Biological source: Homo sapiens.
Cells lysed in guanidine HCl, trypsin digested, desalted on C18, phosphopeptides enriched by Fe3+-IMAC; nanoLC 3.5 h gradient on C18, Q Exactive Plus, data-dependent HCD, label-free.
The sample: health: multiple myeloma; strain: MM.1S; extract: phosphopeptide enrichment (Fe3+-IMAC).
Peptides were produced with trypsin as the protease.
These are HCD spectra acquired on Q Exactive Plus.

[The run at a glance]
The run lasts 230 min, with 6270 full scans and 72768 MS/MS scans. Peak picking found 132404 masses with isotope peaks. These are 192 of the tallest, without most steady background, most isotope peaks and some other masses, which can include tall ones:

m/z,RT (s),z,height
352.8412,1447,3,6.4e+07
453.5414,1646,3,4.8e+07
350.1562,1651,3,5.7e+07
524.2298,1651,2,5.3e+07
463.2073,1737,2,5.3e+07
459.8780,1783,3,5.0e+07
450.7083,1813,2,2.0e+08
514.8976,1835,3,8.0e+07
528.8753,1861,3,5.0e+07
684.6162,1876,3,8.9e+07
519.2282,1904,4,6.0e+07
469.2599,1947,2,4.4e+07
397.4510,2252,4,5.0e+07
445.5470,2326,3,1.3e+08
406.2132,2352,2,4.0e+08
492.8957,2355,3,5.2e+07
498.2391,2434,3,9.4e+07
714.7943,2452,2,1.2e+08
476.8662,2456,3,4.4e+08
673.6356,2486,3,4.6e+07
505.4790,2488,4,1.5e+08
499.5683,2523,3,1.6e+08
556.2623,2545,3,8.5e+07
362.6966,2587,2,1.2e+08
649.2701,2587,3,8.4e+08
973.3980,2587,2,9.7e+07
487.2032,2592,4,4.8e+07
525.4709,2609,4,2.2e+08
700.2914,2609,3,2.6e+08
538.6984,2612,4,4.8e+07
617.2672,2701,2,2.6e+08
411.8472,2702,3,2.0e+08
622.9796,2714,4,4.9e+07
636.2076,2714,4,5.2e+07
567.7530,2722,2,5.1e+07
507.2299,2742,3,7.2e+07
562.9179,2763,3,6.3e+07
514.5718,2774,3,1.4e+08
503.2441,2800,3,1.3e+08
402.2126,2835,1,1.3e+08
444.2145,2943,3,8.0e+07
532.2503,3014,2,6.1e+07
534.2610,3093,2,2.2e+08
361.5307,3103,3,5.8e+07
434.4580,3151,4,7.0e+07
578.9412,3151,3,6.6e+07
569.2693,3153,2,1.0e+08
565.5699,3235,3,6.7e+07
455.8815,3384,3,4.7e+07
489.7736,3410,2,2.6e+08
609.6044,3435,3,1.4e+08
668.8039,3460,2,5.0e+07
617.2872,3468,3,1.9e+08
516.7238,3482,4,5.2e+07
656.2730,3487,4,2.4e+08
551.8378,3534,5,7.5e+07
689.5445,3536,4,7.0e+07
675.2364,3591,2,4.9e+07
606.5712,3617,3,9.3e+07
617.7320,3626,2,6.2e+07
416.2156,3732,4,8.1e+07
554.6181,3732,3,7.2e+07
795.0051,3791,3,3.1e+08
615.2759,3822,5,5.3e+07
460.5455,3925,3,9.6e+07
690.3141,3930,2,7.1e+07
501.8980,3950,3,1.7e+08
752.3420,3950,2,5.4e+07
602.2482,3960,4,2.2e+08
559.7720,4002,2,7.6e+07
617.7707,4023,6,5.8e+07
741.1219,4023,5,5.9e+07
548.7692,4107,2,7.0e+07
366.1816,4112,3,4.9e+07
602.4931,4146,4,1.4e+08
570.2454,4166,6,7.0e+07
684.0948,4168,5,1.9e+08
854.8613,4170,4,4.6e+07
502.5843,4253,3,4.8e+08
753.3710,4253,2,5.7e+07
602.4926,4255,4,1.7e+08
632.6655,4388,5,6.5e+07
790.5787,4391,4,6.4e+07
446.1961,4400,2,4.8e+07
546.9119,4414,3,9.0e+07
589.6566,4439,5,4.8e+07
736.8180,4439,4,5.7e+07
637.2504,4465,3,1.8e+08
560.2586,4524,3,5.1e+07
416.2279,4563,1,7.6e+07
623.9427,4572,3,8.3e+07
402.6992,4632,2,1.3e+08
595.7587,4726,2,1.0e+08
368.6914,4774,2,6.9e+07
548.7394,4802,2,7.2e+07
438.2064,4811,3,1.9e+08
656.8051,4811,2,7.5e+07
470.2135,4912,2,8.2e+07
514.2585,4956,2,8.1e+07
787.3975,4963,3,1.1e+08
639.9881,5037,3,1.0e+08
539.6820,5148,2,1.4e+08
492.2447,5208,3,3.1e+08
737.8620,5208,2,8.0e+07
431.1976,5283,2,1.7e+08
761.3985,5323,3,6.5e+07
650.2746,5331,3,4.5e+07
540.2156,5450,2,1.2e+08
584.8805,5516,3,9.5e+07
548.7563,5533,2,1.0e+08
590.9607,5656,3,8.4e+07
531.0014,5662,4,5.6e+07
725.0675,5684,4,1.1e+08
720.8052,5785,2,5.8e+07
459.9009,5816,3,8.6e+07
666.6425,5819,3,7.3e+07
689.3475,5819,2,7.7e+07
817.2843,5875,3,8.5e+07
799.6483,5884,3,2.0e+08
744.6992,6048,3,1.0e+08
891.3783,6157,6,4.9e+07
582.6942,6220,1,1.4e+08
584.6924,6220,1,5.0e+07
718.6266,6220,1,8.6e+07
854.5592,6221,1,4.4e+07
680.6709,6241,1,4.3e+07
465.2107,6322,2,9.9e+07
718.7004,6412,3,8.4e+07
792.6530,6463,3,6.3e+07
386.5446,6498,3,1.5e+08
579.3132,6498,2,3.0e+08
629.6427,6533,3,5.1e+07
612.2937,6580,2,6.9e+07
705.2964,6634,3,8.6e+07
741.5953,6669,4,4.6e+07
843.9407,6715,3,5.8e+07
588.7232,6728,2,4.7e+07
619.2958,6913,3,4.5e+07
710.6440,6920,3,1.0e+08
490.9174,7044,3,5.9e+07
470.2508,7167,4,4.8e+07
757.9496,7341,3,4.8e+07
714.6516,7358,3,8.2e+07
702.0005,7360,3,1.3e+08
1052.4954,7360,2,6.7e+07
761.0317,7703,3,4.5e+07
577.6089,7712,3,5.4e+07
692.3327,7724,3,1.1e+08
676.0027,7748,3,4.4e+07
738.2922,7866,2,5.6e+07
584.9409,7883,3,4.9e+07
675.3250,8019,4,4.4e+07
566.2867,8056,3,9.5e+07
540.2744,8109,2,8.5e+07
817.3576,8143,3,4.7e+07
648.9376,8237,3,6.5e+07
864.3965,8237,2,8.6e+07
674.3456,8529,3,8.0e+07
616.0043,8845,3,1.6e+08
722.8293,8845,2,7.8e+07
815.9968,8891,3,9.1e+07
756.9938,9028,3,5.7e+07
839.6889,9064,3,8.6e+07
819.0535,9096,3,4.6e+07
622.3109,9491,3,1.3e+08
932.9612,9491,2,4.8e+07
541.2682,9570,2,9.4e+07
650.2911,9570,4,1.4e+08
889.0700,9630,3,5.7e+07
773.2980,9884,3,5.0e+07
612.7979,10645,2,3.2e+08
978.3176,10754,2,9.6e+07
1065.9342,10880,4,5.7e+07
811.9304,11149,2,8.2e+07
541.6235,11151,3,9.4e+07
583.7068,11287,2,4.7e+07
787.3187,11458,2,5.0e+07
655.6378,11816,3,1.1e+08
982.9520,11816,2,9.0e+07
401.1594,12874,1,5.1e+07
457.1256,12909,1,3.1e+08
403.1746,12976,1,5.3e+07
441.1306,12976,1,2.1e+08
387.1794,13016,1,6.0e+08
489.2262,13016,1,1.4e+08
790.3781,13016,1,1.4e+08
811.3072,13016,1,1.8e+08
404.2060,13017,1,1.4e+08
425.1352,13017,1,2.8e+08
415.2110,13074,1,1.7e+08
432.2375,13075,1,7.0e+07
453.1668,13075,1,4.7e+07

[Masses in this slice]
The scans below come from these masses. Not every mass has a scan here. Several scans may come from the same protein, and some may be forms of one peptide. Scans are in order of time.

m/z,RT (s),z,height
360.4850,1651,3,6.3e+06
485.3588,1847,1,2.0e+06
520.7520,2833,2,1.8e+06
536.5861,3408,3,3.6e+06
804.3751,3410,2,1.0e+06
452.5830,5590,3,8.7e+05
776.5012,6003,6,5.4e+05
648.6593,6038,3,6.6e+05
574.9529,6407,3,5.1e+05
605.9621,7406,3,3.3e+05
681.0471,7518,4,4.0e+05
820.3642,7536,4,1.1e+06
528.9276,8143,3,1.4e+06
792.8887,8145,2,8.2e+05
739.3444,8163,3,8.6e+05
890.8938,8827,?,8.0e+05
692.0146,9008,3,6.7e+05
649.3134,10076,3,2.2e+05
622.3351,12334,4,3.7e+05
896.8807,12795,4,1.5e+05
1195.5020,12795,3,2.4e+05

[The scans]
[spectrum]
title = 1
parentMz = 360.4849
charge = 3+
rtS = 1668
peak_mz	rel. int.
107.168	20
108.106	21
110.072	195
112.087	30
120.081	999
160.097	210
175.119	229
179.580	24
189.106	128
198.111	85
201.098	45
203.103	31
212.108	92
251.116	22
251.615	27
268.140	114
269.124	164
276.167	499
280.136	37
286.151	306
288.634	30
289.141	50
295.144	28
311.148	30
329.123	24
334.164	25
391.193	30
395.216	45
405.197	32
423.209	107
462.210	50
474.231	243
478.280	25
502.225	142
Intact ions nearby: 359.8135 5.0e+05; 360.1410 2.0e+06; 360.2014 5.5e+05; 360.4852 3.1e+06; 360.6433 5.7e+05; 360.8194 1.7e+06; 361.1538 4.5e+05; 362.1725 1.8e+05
Top hit: unassigned

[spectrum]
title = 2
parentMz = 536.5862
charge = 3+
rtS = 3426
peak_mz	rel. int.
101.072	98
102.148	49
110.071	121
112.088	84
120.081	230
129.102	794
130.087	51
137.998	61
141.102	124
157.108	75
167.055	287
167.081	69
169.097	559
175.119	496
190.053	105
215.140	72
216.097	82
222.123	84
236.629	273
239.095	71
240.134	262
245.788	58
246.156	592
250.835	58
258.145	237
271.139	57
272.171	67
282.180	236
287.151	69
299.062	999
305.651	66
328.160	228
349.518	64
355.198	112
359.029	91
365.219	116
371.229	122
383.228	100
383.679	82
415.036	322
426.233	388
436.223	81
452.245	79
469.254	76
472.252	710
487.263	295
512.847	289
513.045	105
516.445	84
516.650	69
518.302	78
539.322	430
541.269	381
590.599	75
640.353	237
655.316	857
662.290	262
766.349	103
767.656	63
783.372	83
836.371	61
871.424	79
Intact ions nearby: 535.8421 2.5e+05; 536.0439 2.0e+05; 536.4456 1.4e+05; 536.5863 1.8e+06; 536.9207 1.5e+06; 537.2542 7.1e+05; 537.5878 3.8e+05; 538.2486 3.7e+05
Top hit: KEPAITSQNS[+79.9663]PEAR
Confidence in the match: confident
Competing matches: none found
Protein: Transcription elongation factor A protein 1 (TCEA1, P23193)
Identified fragments: 101.072 = imm Q; 112.088 = imm R-NH3; 157.108 = y1-H2O; 169.097 = b3-H2O++; 175.119 = y1; 215.140 = internal IT; 216.097 = internal SQ; 236.629 = y4++; 240.134 = b2-H2O; 246.156 = y2; 258.145 = b2; 271.139 = y5-H3PO4++; 282.180 = internal PAI; 328.160 = y6-H3PO4++; 355.198 = b3; 383.228 = internal PAIT; 426.233 = b4; 472.252 = y4; 539.322 = b5; 541.269 = y5-H3PO4; 655.316 = y6-H3PO4; 783.372 = y7-H3PO4

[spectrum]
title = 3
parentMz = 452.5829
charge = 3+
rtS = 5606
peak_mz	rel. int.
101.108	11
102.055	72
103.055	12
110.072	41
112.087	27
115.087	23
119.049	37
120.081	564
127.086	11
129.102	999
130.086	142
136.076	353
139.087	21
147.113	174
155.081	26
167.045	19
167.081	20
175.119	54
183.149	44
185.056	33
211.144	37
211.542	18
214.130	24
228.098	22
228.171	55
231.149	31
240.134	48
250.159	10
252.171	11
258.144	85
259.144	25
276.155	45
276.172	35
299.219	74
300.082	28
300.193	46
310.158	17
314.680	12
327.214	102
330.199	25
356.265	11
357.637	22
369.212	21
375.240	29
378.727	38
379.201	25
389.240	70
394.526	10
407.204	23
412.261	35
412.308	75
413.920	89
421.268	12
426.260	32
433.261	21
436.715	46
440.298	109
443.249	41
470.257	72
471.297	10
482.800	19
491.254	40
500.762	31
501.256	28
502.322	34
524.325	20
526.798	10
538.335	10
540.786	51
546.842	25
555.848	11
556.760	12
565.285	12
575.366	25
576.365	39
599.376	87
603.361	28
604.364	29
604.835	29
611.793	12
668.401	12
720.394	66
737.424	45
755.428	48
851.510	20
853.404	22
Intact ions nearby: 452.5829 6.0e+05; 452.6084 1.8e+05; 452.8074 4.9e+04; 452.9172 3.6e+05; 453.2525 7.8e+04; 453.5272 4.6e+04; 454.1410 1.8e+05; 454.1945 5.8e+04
Top hit: FKVKSS[+79.9663]PLIEK
Confidence in the match: likely
Competing matches: FKVKS[+79.9663]SPLIEK (unlikely)
Protein: CapZ-interacting protein (RCSD1, Q6JBY9)
Identified fragments (first sequence): 101.108 = imm K; 102.055 = imm E; 120.081 = imm F; 129.102 = y1-H2O; 130.086 = y1-NH3; 147.113 = y1; 252.171 = b4++; 258.144 = y2-H2O; 259.144 = b2-NH3; 276.155 = y2; 276.172 = b2; 300.193 = y5++; 330.199 = b6-H3PO4++; 356.265 = internal KVK; 375.240 = b3; 378.727 = b7-H3PO4++; 389.240 = y3; 491.254 = y8++; 502.322 = y4; 555.848 = y10-H3PO4++; 599.376 = y5; 604.835 = y10++; 668.401 = y6-H3PO4; 755.428 = y7-H3PO4; 853.404 = y7

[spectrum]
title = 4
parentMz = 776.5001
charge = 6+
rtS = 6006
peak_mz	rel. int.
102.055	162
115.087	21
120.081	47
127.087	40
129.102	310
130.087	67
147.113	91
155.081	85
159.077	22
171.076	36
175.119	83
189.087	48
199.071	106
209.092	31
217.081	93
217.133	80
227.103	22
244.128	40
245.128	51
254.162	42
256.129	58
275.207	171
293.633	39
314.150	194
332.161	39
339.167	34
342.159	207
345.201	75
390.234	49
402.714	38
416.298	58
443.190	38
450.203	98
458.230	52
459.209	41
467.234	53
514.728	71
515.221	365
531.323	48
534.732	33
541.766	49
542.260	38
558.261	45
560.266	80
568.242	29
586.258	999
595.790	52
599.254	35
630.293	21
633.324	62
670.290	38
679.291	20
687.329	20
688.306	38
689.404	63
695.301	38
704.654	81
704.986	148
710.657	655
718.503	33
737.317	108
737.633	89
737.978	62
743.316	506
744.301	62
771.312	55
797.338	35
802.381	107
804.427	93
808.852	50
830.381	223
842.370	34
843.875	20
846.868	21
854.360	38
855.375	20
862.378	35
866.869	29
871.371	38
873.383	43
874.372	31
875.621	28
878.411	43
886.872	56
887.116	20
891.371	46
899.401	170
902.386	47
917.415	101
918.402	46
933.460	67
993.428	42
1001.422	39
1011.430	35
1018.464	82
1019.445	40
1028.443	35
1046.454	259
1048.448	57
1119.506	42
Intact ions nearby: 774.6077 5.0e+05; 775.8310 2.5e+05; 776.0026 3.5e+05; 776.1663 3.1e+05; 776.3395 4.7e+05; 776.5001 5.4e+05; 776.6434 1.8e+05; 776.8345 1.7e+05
Top hit: no peptide assigned

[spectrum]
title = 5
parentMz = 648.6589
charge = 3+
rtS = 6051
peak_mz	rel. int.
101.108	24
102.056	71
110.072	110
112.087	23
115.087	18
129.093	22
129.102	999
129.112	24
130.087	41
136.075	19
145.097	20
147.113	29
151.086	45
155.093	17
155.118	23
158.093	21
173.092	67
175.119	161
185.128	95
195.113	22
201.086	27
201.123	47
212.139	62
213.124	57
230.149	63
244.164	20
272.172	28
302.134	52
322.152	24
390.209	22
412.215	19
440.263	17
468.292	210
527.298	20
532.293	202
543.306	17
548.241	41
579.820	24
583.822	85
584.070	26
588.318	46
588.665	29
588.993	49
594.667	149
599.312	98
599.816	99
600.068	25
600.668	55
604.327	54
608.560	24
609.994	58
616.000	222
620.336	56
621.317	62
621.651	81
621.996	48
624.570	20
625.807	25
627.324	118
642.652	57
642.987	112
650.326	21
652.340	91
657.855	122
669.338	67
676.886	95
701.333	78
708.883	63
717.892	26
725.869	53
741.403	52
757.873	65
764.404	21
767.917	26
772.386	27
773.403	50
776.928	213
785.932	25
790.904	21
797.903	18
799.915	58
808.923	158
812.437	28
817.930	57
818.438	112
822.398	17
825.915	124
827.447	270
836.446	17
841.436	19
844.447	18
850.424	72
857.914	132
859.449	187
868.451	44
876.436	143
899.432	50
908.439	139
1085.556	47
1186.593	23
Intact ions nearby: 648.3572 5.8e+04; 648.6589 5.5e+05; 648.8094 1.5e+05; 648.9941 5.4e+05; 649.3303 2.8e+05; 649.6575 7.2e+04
Top hit: KTAEISSTALRSS[+79.9663]PIM[+15.9949]R
Confidence in the match: probable
Competing matches: KTAEISSTALRS[+79.9663]SPIM[+15.9949]R (unlikely)
Protein: Inositol hexakisphosphate and diphosphoinositol-pentakisphosphate kinase 2 (PPIP5K2, O43314)
Identified fragments (first sequence): 101.108 = a1; 102.056 = imm E; 112.087 = imm R-NH3; 129.112 = imm R; 158.093 = y1-NH3; 175.119 = y1; 212.139 = b2-H2O; 213.124 = b2-NH3; 230.149 = b2; 302.134 = internal TAE; 322.152 = y2; 412.215 = b4-H2O; 468.292 = y4-CH4SO; 532.293 = y4; 543.306 = b5; 579.820 = b11++; 616.000 = precursor-H3PO4+++; 627.324 = precursor-CH4SO+++; 642.652 = precursor-H2O+++; 642.987 = precursor-NH3+++; 652.340 = y12-H3PO4++; 657.855 = b13-H3PO4++; 669.338 = y12-CH4SO++; 701.333 = y12++; 708.883 = y13-H3PO4++; 757.873 = y13++; 773.403 = y14-H3PO4++; 808.923 = y15-H3PO4++; 818.438 = b8; 822.398 = y14++; 825.915 = y15-CH4SO++; 836.446 = b16-H3PO4++; 844.447 = y7-H3PO4; 857.914 = y15++; 859.449 = y16-H3PO4++; 876.436 = b16-H2O++; 899.432 = y16-H2O++; 908.439 = y16++

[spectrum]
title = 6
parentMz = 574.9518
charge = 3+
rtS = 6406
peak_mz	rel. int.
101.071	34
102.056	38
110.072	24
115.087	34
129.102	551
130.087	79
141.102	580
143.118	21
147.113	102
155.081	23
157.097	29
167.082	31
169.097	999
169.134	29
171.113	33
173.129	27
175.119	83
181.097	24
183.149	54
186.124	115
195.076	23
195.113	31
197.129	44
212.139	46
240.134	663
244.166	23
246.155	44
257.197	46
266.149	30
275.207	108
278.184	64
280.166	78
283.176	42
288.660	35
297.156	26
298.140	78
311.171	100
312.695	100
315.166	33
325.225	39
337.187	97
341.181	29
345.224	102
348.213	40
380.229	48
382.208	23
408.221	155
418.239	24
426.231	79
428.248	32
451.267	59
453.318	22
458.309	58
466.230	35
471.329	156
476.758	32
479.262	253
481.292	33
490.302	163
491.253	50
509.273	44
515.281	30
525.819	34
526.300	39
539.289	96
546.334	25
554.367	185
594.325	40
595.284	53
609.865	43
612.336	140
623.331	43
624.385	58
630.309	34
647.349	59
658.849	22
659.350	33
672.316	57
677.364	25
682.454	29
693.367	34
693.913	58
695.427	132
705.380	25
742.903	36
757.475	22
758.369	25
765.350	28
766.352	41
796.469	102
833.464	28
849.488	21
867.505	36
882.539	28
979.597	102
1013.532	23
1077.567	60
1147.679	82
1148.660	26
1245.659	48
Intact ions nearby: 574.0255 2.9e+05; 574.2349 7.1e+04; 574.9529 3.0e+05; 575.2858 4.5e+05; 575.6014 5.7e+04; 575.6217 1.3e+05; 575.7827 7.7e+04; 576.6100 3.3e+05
Top hit: GKELSDQATAS[+79.9663]PIVAR
Confidence in the match: confident
Competing matches: none found
Protein: WD repeat-containing protein 44 (WDR44, Q5JSH3)
Identified fragments: 101.071 = imm Q; 102.056 = imm E; 169.097 = b2-NH3; 175.119 = y1; 186.124 = b2; 246.155 = y2; 278.184 = y5++; 297.156 = b3-H2O; 298.140 = b3-NH3; 312.695 = y6-H3PO4++; 315.166 = b3; 345.224 = y3; 348.213 = y7-H3PO4++; 428.248 = b4; 458.309 = y4; 515.281 = b5; 624.385 = y6-H3PO4; 630.309 = b6; 758.369 = b7; 766.352 = b15-NH3++; 796.469 = y8-H3PO4; 867.505 = y9-H3PO4

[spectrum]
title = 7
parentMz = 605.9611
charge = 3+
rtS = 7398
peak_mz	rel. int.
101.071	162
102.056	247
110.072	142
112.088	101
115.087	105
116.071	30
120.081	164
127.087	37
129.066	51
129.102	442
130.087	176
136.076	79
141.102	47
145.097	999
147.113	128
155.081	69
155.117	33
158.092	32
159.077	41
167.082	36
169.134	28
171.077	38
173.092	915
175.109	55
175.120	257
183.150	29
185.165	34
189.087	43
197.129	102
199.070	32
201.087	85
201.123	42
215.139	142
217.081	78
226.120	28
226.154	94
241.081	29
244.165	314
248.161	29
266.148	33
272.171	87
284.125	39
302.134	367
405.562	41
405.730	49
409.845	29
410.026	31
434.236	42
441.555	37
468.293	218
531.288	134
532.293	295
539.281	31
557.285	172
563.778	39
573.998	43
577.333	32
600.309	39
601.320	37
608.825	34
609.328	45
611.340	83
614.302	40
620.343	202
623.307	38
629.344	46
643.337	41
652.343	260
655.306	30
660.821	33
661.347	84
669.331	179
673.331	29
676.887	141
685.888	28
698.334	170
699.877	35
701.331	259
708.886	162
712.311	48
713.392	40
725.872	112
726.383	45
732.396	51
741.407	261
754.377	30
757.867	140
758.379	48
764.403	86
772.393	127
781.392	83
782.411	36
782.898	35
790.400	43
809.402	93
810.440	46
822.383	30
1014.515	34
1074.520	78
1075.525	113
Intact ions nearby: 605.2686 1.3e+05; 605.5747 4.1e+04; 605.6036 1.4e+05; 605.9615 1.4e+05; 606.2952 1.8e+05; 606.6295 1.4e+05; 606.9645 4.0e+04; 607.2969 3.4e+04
Relative to scan 5, the neutral mass is about 128.09 Da lighter. Shared peaks include that scan's y1, y4, y12++, y13++ and y14++.
Top hit: TAEISSTALRSS[+79.9663]PIM[+15.9949]R
Confidence in the match: probable
Competing matches: TAEISSTALRS[+79.9663]SPIM[+15.9949]R (unlikely)
Protein: Inositol hexakisphosphate and diphosphoinositol-pentakisphosphate kinase 2 (PPIP5K2, O43314)
Identified fragments (first sequence): 102.056 = imm E; 112.088 = imm R-NH3; 145.097 = a2; 155.081 = b2-H2O; 158.092 = y1-NH3; 173.092 = b2; 175.120 = y1; 284.125 = b3-H2O; 302.134 = b3; 468.293 = y4-CH4SO; 532.293 = y4; 563.778 = y9++; 601.320 = y5-H3PO4; 608.825 = y11-H3PO4++; 609.328 = y11-H3PO4++ iso1; 614.302 = y10++; 652.343 = y12-H3PO4++; 669.331 = y12-CH4SO++; 701.331 = y12++; 708.886 = y13-H3PO4++; 725.872 = y13-CH4SO++; 757.867 = y13++; 772.393 = b15-H3PO4++; 790.400 = y14-CH4SO++; 822.383 = y14++

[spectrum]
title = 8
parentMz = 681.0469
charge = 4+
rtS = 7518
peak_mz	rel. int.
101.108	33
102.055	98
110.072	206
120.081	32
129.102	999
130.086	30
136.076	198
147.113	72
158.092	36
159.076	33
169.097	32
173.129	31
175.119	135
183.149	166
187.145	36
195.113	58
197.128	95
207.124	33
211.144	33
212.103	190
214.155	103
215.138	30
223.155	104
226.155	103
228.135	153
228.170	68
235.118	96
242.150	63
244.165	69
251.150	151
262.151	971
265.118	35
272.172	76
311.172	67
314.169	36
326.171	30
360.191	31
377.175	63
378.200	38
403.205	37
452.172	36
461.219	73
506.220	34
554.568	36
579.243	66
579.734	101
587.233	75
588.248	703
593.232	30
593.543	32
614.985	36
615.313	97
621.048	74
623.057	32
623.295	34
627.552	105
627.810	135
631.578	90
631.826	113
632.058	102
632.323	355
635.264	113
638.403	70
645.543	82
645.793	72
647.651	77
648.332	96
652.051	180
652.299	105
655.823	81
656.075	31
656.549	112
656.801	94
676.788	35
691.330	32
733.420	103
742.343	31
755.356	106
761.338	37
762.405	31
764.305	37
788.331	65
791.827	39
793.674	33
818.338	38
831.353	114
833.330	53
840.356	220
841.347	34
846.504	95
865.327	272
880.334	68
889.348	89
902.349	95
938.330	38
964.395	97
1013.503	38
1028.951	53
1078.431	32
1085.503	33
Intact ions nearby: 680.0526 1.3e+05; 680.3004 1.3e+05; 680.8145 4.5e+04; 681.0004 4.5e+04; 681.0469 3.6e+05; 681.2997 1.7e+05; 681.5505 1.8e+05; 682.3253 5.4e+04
Top hit: KVQLTYLPHGC[+57.0215]PKTS[+79.9663]S[+79.9663]EEEDSR
Confidence in the match: possible
Competing matches: KVQLTYLPHGC[+57.0215]PKT[+79.9663]SS[+79.9663]EEEDSR (unlikely); KVQLTYLPHGC[+57.0215]PKT[+79.9663]S[+79.9663]SEEEDSR (unlikely)
Protein: Inositol hexakisphosphate and diphosphoinositol-pentakisphosphate kinase 2 (PPIP5K2, O43314)
Identified fragments (first sequence): 101.108 = a1; 102.055 = imm E; 110.072 = imm H; 136.076 = imm Y; 158.092 = y1-NH3; 175.119 = y1; 211.144 = b2-NH3; 226.155 = b4-H2O++; 228.170 = b2; 262.151 = y2; 360.191 = internal LTY-H2O; 377.175 = y3; 378.200 = internal LTY; 452.172 = internal PHGC[+57.0215]; 506.220 = y4; 593.543 = y14+++; 635.264 = y5; 656.549 = precursor-H3PO4++++; 656.801 = precursor-H3PO4++++ iso1; 676.788 = precursor-NH3++++; 733.420 = b6; 764.305 = y6; 833.330 = y7-H3PO4; 846.504 = b7; 889.348 = y15-H3PO4++; 938.330 = y15++

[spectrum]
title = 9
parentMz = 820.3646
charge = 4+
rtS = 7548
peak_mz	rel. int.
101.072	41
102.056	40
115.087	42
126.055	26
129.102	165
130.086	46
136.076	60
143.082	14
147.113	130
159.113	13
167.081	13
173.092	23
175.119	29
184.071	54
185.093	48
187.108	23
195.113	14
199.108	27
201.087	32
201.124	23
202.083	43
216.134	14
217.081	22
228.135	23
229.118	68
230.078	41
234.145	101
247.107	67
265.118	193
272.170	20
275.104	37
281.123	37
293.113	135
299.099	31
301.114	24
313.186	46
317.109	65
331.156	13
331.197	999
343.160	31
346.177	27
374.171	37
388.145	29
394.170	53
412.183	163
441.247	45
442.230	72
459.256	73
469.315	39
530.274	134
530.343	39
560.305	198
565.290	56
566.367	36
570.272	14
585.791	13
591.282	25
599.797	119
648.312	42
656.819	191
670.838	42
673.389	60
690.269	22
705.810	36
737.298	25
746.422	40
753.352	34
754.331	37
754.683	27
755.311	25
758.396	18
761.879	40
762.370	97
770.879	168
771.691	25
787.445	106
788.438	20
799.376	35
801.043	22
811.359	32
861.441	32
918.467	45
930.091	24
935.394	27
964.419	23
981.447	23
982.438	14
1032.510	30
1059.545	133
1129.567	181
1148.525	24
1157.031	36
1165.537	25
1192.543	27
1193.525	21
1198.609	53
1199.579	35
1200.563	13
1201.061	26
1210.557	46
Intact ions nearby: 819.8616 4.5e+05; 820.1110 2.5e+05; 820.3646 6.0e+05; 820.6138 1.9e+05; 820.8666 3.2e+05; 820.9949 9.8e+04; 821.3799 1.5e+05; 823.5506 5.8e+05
Top hit: EYVSNDAAQS[+79.9663]DDEEKLQSQPTDTDGGRLK isolated at M+2
Confidence in the match: likely
Competing matches: EYVS[+79.9663]NDAAQSDDEEKLQSQPTDTDGGRLK isolated at M+2 (unlikely); EYVSNDAAQSDDEEKLQS[+79.9663]QPTDTDGGRLK isolated at M+2 (unlikely)
Protein: WD repeat-containing protein 44 (WDR44, Q5JSH3)
Identified fragments (first sequence): 101.072 = imm Q; 102.056 = a1; 129.102 = y1-H2O; 130.086 = y1-NH3; 136.076 = imm Y; 147.113 = y1; 265.118 = a2; 275.104 = b2-H2O; 293.113 = b2; 374.171 = b3-H2O; 530.274 = y10++; 530.343 = y5; 585.791 = y11-NH3++; 690.269 = b6-H2O; 746.422 = y7; 758.396 = y14++; 861.441 = y8; 1059.545 = y10; 1200.563 = y22-H3PO4++; 1201.061 = y22-H3PO4++ iso1

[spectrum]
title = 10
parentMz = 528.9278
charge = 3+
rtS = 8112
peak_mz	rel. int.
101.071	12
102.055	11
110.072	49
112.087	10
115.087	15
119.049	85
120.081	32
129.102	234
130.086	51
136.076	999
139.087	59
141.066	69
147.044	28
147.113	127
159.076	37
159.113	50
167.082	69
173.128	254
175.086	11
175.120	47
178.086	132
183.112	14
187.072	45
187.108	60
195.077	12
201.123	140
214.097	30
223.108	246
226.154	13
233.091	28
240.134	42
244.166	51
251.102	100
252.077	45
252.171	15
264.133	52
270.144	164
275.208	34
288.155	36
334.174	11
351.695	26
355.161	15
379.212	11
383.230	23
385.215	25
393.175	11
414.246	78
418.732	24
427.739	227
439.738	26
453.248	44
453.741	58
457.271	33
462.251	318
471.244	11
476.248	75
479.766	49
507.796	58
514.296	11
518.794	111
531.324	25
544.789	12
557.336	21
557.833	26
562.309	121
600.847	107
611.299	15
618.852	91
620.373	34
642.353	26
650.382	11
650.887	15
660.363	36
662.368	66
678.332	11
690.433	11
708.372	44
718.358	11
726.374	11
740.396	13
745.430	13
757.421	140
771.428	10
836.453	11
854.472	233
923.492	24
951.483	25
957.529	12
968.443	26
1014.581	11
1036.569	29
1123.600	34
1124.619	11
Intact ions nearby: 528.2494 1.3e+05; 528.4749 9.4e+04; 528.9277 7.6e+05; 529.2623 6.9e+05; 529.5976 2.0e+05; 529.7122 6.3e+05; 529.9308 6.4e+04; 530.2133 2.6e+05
Top hit: YSISLS[+79.9663]PPEQQKK
Confidence in the match: confident
Competing matches: none found
Protein: Arf-GAP with coiled-coil, ANK repeat and PH domain-containing protein 2 (ACAP2, Q15057)
Identified fragments: 101.071 = imm Q; 102.055 = imm E; 129.102 = y1-H2O; 130.086 = y1-NH3; 136.076 = imm Y; 147.113 = y1; 173.128 = internal SI-CO; 183.112 = internal SI-H2O; 201.123 = internal SI; 223.108 = a2; 233.091 = b2-H2O; 251.102 = b2; 270.144 = internal SIS-H2O; 275.208 = y2; 288.155 = internal SIS; 355.161 = internal PEQ; 379.212 = y6++; 418.732 = y7-H2O++; 427.739 = y7++; 462.251 = y8-H3PO4++; 514.296 = y4-NH3; 518.794 = y9-H3PO4++; 531.324 = y4; 562.309 = y10-H3PO4++; 611.299 = y10++; 618.852 = y11-H3PO4++; 642.353 = y5-H2O; 660.363 = y5; 662.368 = y12-H3PO4++; 708.372 = internal PPEQQK; 740.396 = y6-NH3; 757.421 = y6; 854.472 = y7; 923.492 = y8-H3PO4; 1036.569 = y9-H3PO4; 1123.600 = y10-H3PO4

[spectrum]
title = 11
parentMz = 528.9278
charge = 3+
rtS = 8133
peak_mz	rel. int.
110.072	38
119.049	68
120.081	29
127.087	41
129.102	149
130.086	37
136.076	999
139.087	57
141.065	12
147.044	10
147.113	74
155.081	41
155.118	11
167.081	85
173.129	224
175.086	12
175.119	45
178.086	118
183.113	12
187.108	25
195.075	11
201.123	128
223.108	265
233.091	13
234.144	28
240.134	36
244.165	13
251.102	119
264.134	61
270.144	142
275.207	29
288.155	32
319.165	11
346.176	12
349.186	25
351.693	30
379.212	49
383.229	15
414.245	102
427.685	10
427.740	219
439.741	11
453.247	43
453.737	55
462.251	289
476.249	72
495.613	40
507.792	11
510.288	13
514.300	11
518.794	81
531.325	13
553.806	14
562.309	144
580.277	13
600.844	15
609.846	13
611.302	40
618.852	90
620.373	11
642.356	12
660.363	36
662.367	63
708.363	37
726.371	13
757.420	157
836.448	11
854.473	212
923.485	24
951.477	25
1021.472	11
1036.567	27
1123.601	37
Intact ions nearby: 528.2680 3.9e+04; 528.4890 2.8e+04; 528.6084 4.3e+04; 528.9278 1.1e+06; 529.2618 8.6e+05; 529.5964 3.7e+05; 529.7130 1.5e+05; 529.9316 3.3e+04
Same precursor as scan 10 and at about the same time. Recurring here: scan 10's y2, y4, y5, y6, y6++, y7, y7++ and y10++.
Top hit: YSISLS[+79.9663]PPEQQKK
Confidence in the match: confident
Competing matches: none found
Protein: Arf-GAP with coiled-coil, ANK repeat and PH domain-containing protein 2 (ACAP2, Q15057)
Identified fragments: 129.102 = y1-H2O; 130.086 = y1-NH3; 136.076 = imm Y; 147.113 = y1; 173.129 = internal SI-CO; 183.113 = internal SI-H2O; 201.123 = internal SI; 223.108 = a2; 233.091 = b2-H2O; 251.102 = b2; 270.144 = internal SIS-H2O; 275.207 = y2; 288.155 = internal SIS; 346.176 = b3-H2O; 379.212 = y6++; 427.740 = y7++; 462.251 = y8-H3PO4++; 514.300 = y4-NH3; 518.794 = y9-H3PO4++; 531.325 = y4; 562.309 = y10-H3PO4++; 580.277 = internal PPEQQ; 611.302 = y10++; 618.852 = y11-H3PO4++; 642.356 = y5-H2O; 660.363 = y5; 662.367 = y12-H3PO4++; 708.363 = internal PPEQQK; 757.420 = y6; 854.473 = y7; 1021.472 = y8; 1123.601 = y10-H3PO4

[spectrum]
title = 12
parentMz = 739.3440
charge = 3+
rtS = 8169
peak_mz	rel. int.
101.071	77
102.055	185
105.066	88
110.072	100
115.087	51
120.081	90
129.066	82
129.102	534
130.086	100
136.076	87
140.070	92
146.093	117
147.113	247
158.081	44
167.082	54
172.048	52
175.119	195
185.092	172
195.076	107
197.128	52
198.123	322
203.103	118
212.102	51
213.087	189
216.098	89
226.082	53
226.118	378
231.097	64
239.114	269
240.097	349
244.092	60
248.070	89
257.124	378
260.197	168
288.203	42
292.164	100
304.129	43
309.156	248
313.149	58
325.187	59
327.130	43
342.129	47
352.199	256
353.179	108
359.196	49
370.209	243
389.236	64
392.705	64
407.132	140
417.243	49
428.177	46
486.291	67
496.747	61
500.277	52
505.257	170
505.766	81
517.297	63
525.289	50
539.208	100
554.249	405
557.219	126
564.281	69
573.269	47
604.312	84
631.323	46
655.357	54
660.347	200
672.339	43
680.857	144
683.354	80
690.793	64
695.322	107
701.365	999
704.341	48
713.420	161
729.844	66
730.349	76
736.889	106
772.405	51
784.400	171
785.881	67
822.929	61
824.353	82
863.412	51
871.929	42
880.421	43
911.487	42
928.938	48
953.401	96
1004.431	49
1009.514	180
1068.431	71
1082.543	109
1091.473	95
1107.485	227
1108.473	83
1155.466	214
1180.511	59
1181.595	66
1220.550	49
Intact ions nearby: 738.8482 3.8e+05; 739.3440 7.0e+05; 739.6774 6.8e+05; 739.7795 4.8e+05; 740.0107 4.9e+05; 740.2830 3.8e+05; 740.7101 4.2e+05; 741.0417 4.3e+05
Top hit: ETENTAYKVGNES[+79.9663]PVQELK
Confidence in the match: confident
Competing matches: none found
Protein: WD repeat-containing protein 44 (WDR44, Q5JSH3)
Identified fragments: 101.071 = imm Q; 102.055 = a1; 129.102 = y1-H2O; 130.086 = y1-NH3; 136.076 = imm Y; 147.113 = y1; 203.103 = a2; 213.087 = b2-H2O; 231.097 = b2; 260.197 = y2; 325.187 = internal PVQ; 342.129 = b3-H2O; 389.236 = y3; 500.277 = y4-NH3; 517.297 = y4; 557.219 = b5-H2O; 655.357 = y12-H3PO4++; 704.341 = y12++; 713.420 = y6; 736.889 = y13-H3PO4++; 772.405 = y14-H3PO4++; 785.881 = y13++; 822.929 = y15-H3PO4++; 863.412 = y15-NH3++; 871.929 = y15++; 880.421 = y7; 911.487 = y8-H3PO4; 928.938 = y16++; 1082.543 = y10-H3PO4; 1180.511 = y10; 1181.595 = y11-H3PO4

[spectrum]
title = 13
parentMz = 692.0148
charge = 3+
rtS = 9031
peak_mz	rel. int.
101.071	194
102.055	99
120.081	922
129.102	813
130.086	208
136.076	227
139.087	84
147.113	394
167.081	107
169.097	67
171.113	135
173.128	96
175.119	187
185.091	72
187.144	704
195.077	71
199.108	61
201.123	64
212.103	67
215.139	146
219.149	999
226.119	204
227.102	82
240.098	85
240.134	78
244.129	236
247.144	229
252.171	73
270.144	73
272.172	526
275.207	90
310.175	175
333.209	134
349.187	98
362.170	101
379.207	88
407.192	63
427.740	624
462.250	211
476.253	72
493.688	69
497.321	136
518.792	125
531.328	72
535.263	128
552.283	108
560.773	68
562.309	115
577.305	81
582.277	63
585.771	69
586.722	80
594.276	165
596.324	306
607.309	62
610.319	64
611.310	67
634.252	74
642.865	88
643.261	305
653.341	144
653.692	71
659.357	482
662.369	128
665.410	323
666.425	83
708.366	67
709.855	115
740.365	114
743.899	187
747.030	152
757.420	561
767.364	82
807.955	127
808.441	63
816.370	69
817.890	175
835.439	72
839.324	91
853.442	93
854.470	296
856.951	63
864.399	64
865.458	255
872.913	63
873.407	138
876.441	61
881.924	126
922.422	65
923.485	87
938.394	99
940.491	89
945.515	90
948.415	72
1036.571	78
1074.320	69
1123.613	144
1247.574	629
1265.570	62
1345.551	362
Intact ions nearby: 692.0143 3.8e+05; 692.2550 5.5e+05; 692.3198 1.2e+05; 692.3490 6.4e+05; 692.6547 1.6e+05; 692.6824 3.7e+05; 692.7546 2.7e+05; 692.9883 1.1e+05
Against scan 10, this peptide measures about 489.26 Da heavier. Shared peaks include that scan's y1, y2, y4, y6, y6++, y7 and y7++. Shifted by that mass: scan 10's b2 to 740.365 (b6 here).
Top hit: FVDKYSISLS[+79.9663]PPEQQKK
Confidence in the match: confident
Competing matches: none found
Protein: Arf-GAP with coiled-coil, ANK repeat and PH domain-containing protein 2 (ACAP2, Q15057)
Identified fragments: 101.071 = imm Q; 102.055 = imm E; 120.081 = imm F; 129.102 = y1-H2O; 130.086 = y1-NH3; 136.076 = imm Y; 147.113 = y1; 173.128 = internal SI-CO; 199.108 = internal PE-CO; 201.123 = internal SI; 219.149 = a2; 227.102 = internal PE; 244.129 = internal DK; 247.144 = b2; 275.207 = y2; 362.170 = b3; 379.207 = y6++; 407.192 = internal DKY; 427.740 = y7++; 462.250 = y8-H3PO4++; 518.792 = y9-H3PO4++; 531.328 = y4; 562.309 = y10-H3PO4++; 610.319 = b11-H3PO4++; 653.341 = b5; 659.357 = precursor-H3PO4+++; 662.369 = y12-H3PO4++; 708.366 = internal PPEQQK; 740.365 = b6; 743.899 = y13-H3PO4++; 757.420 = y6; 807.955 = y14-H3PO4++; 835.439 = b7-H2O; 853.442 = b7; 854.470 = y7; 856.951 = y14++; 865.458 = y15-H3PO4++; 923.485 = y8-H3PO4; 940.491 = b8; 1036.571 = y9-H3PO4; 1123.613 = y10-H3PO4

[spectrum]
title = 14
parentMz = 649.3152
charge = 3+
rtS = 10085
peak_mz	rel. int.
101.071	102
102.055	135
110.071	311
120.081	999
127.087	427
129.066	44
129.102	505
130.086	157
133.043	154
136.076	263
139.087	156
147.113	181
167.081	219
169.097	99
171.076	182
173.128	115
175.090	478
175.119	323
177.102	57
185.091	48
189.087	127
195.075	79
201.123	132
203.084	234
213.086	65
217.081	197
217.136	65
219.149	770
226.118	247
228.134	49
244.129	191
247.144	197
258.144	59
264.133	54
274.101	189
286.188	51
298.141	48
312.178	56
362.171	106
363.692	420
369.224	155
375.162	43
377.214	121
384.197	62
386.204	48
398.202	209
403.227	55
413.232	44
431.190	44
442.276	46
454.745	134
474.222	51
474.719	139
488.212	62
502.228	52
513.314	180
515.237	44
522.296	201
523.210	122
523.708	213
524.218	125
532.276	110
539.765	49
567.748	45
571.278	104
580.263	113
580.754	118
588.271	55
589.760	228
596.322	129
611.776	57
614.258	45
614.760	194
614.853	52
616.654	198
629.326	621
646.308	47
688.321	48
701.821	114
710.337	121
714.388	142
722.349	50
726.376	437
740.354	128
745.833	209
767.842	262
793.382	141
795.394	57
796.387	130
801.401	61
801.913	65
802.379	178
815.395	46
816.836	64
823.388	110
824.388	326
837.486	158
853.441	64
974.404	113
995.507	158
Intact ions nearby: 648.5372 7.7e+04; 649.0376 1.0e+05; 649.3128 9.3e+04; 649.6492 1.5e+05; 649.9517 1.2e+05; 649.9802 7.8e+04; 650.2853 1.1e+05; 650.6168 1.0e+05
Relative to scan 13, the neutral mass is about 128.10 Da lighter. The peaks in common include that scan's b2, b3, b6, b7 and y1. Shifted by that mass, divided by the ion's charge: that scan's y4 to 403.227 (y3 here), y6 to 629.326 (y5 here), y7 to 726.376 (y6 here), y7++ to 363.692 (y6++ here).
Top hit: FVDKYSISLS[+79.9663]PPEQQK
Confidence in the match: probable
Competing matches: none found
Protein: Arf-GAP with coiled-coil, ANK repeat and PH domain-containing protein 2 (ACAP2, Q15057)
Identified fragments: 101.071 = imm Q; 102.055 = imm E; 120.081 = imm F; 129.102 = y1-H2O; 130.086 = y1-NH3; 136.076 = imm Y; 147.113 = y1; 219.149 = a2; 247.144 = b2; 258.144 = y2-NH3; 362.171 = b3; 363.692 = y6++; 386.204 = y3-NH3; 398.202 = y7-H3PO4++; 403.227 = y3; 454.745 = y8-H3PO4++; 532.276 = y4; 616.654 = precursor-H3PO4+++; 629.326 = y5; 722.349 = b6-H2O; 726.376 = y6; 740.354 = b6; 795.394 = y7-H3PO4; 801.401 = y14-H3PO4++; 853.441 = b7; 995.507 = y9-H3PO4

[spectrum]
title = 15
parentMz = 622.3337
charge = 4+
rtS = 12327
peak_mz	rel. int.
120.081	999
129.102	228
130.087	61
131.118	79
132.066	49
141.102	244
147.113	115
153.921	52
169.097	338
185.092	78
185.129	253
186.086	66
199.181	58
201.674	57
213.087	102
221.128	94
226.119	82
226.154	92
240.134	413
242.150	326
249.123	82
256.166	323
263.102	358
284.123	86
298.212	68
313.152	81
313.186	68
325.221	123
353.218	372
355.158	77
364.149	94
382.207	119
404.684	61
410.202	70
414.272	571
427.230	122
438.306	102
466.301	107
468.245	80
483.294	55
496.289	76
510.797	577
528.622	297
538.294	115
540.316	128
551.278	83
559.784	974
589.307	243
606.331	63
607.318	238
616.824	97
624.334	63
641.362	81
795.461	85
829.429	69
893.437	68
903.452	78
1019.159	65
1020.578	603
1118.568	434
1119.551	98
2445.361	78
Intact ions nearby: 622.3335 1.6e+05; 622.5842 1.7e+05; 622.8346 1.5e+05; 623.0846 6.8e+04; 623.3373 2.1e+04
Top hit: LQANLTFDPAALLPGASPKS[+79.9663]PGLK
Confidence in the match: likely
Competing matches: LQANLTFDPAALLPGAS[+79.9663]PKSPGLK (unlikely)
Protein: CapZ-interacting protein (RCSD1, Q6JBY9)
Identified fragments (first sequence): 120.081 = imm F; 129.102 = y1-H2O; 130.087 = y1-NH3; 141.102 = internal PA-CO; 147.113 = y1; 169.097 = internal PA; 185.092 = internal SP; 185.129 = internal AL; 186.086 = internal AN; 213.087 = internal DP; 221.128 = internal TF-CO; 226.119 = internal PGA; 226.154 = internal PK; 240.134 = internal PAA; 242.150 = b2; 249.123 = internal TF; 256.166 = internal AAL; 263.102 = internal FD; 284.123 = internal DPA; 298.212 = internal ALL; 313.152 = internal PGAS; 313.186 = b3; 353.218 = internal PAAL; 355.158 = internal DPAA; 364.149 = internal TFD; 410.202 = b4-NH3; 414.272 = y4; 427.230 = b4; 466.301 = internal PAALL; 483.294 = y5-H3PO4; 510.797 = y11-H3PO4++; 528.622 = y16+++; 538.294 = internal PGASPK; 540.316 = b5; 559.784 = y11++; 607.318 = y12-H2O++; 624.334 = b6-NH3; 641.362 = b6; 903.452 = b8; 1020.578 = y11-H3PO4; 1118.568 = y11

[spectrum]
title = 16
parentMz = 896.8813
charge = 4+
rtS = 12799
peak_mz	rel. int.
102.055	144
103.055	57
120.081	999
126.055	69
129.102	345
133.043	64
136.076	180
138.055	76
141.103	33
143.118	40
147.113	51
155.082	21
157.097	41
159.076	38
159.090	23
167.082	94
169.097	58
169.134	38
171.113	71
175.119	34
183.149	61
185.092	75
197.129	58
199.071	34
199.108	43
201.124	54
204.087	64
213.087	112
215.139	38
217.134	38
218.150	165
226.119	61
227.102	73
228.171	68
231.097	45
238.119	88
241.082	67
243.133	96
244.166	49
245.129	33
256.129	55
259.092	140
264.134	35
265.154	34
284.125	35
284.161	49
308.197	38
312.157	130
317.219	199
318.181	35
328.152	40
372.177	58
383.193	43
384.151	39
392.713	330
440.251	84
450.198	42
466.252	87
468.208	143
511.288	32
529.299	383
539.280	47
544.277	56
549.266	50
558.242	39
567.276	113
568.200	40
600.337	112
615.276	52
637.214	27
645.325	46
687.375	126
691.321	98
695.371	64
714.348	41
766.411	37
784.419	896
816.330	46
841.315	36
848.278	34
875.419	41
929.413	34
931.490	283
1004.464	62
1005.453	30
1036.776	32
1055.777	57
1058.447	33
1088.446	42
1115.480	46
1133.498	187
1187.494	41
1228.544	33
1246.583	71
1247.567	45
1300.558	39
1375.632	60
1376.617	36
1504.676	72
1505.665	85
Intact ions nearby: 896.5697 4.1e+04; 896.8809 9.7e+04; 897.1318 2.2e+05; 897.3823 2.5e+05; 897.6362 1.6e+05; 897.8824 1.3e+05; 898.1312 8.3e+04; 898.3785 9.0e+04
Top hit: IGFPETTEEELEEIAS[+79.9663]ENS[+79.9663]DC[+57.0215]IFPSAPDVKA
Confidence in the match: confident
Competing matches: none found
Protein: Serine-threonine kinase receptor-associated protein (STRAP, Q9Y3F4)
Identified fragments: 102.055 = imm E; 120.081 = imm F; 133.043 = imm C(cam); 141.103 = internal AP-CO; 143.118 = a2; 157.097 = internal PS-CO; 159.076 = internal SA; 167.082 = internal PS-H2O; 169.097 = internal AP; 171.113 = b2; 185.092 = internal PS; 199.108 = internal PE-CO; 201.124 = y2-NH3; 213.087 = internal PD; 215.139 = internal EL-CO; 217.134 = internal FP-CO; 218.150 = y2; 227.102 = internal PE; 228.171 = internal VK; 231.097 = internal ET; 238.119 = internal PSA-H2O; 241.082 = internal EE-H2O; 243.133 = internal EL; 245.129 = internal FP; 256.129 = internal PSA; 259.092 = internal EE; 265.154 = y5++; 284.125 = internal APD; 312.157 = internal PDV; 317.219 = y3; 318.181 = b3; 328.152 = internal PET; 372.177 = internal EEL; 383.193 = internal APDV; 392.713 = y8++; 440.251 = internal PDVK; 466.252 = y9++; 468.208 = internal PSAPD; 511.288 = y5-H2O; 529.299 = y5; 544.277 = b5; 558.242 = internal PETTE; 567.276 = internal PSAPDV; 600.337 = y6; 645.325 = b6; 687.375 = y7; 766.411 = y8-H2O; 784.419 = y8; 875.419 = b8; 931.490 = y9; 1004.464 = b9; 1115.480 = b10-H2O; 1133.498 = b10; 1246.583 = b11; 1375.632 = b12; 1504.676 = b13

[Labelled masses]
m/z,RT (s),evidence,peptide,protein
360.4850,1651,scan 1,not assigned,-
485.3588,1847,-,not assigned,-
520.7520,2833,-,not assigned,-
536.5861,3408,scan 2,KEPAITSQNS[+79.9663]PEAR,TCEA1
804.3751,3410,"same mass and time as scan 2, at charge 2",KEPAITSQNS[+79.9663]PEAR,TCEA1
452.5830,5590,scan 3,FKVKSS[+79.9663]PLIEK (site uncertain),RCSD1
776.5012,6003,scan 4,not assigned,-
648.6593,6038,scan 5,KTAEISSTALRSS[+79.9663]PIM[+15.9949]R (site uncertain),PPIP5K2
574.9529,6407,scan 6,GKELSDQATAS[+79.9663]PIVAR,WDR44
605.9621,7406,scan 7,TAEISSTALRSS[+79.9663]PIM[+15.9949]R (site uncertain),PPIP5K2
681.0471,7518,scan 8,KVQLTYLPHGC[+57.0215]PKTS[+79.9663]S[+79.9663]EEEDSR (site uncertain),PPIP5K2
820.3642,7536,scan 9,EYVSNDAAQS[+79.9663]DDEEKLQSQPTDTDGGRLK isolated at M+2 (site uncertain),WDR44
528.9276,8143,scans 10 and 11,YSISLS[+79.9663]PPEQQKK,ACAP2
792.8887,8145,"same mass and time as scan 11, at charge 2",YSISLS[+79.9663]PPEQQKK,ACAP2
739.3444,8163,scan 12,ETENTAYKVGNES[+79.9663]PVQELK,WDR44
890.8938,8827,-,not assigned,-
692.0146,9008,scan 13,FVDKYSISLS[+79.9663]PPEQQKK,ACAP2
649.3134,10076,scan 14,FVDKYSISLS[+79.9663]PPEQQK,ACAP2
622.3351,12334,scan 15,LQANLTFDPAALLPGASPKS[+79.9663]PGLK (site uncertain),RCSD1
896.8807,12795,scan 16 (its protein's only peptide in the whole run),IGFPETTEEELEEIAS[+79.9663]ENS[+79.9663]DC[+57.0215]IFPSAPDVKA,STRAP (rests on one peptide)
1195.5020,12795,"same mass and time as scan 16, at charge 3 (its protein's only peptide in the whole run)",IGFPETTEEELEEIAS[+79.9663]ENS[+79.9663]DC[+57.0215]IFPSAPDVKA,STRAP (rests on one peptide)

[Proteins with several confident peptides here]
- Scans 3 and 15: 2 peptides of CapZ-interacting protein (RCSD1, Q6JBY9). These scans cover residues 78-112 of its 416 residues.
- Scans 5, 7 and 8: 3 peptides of Inositol hexakisphosphate and diphosphoinositol-pentakisphosphate kinase 2 (PPIP5K2, O43314). These scans cover residues 478-499 and 1160-1176 of its 1243 residues.
- Scans 6, 9 and 12: 3 peptides of WD repeat-containing protein 44 (WDR44, Q5JSH3). These scans cover residues 38-56, 86-101 and 394-422 of its 913 residues.
- Scans 10, 11, 13 and 14: 3 peptides of Arf-GAP with coiled-coil, ANK repeat and PH domain-containing protein 2 (ACAP2, Q15057). These scans cover residues 512-528 of its 778 residues.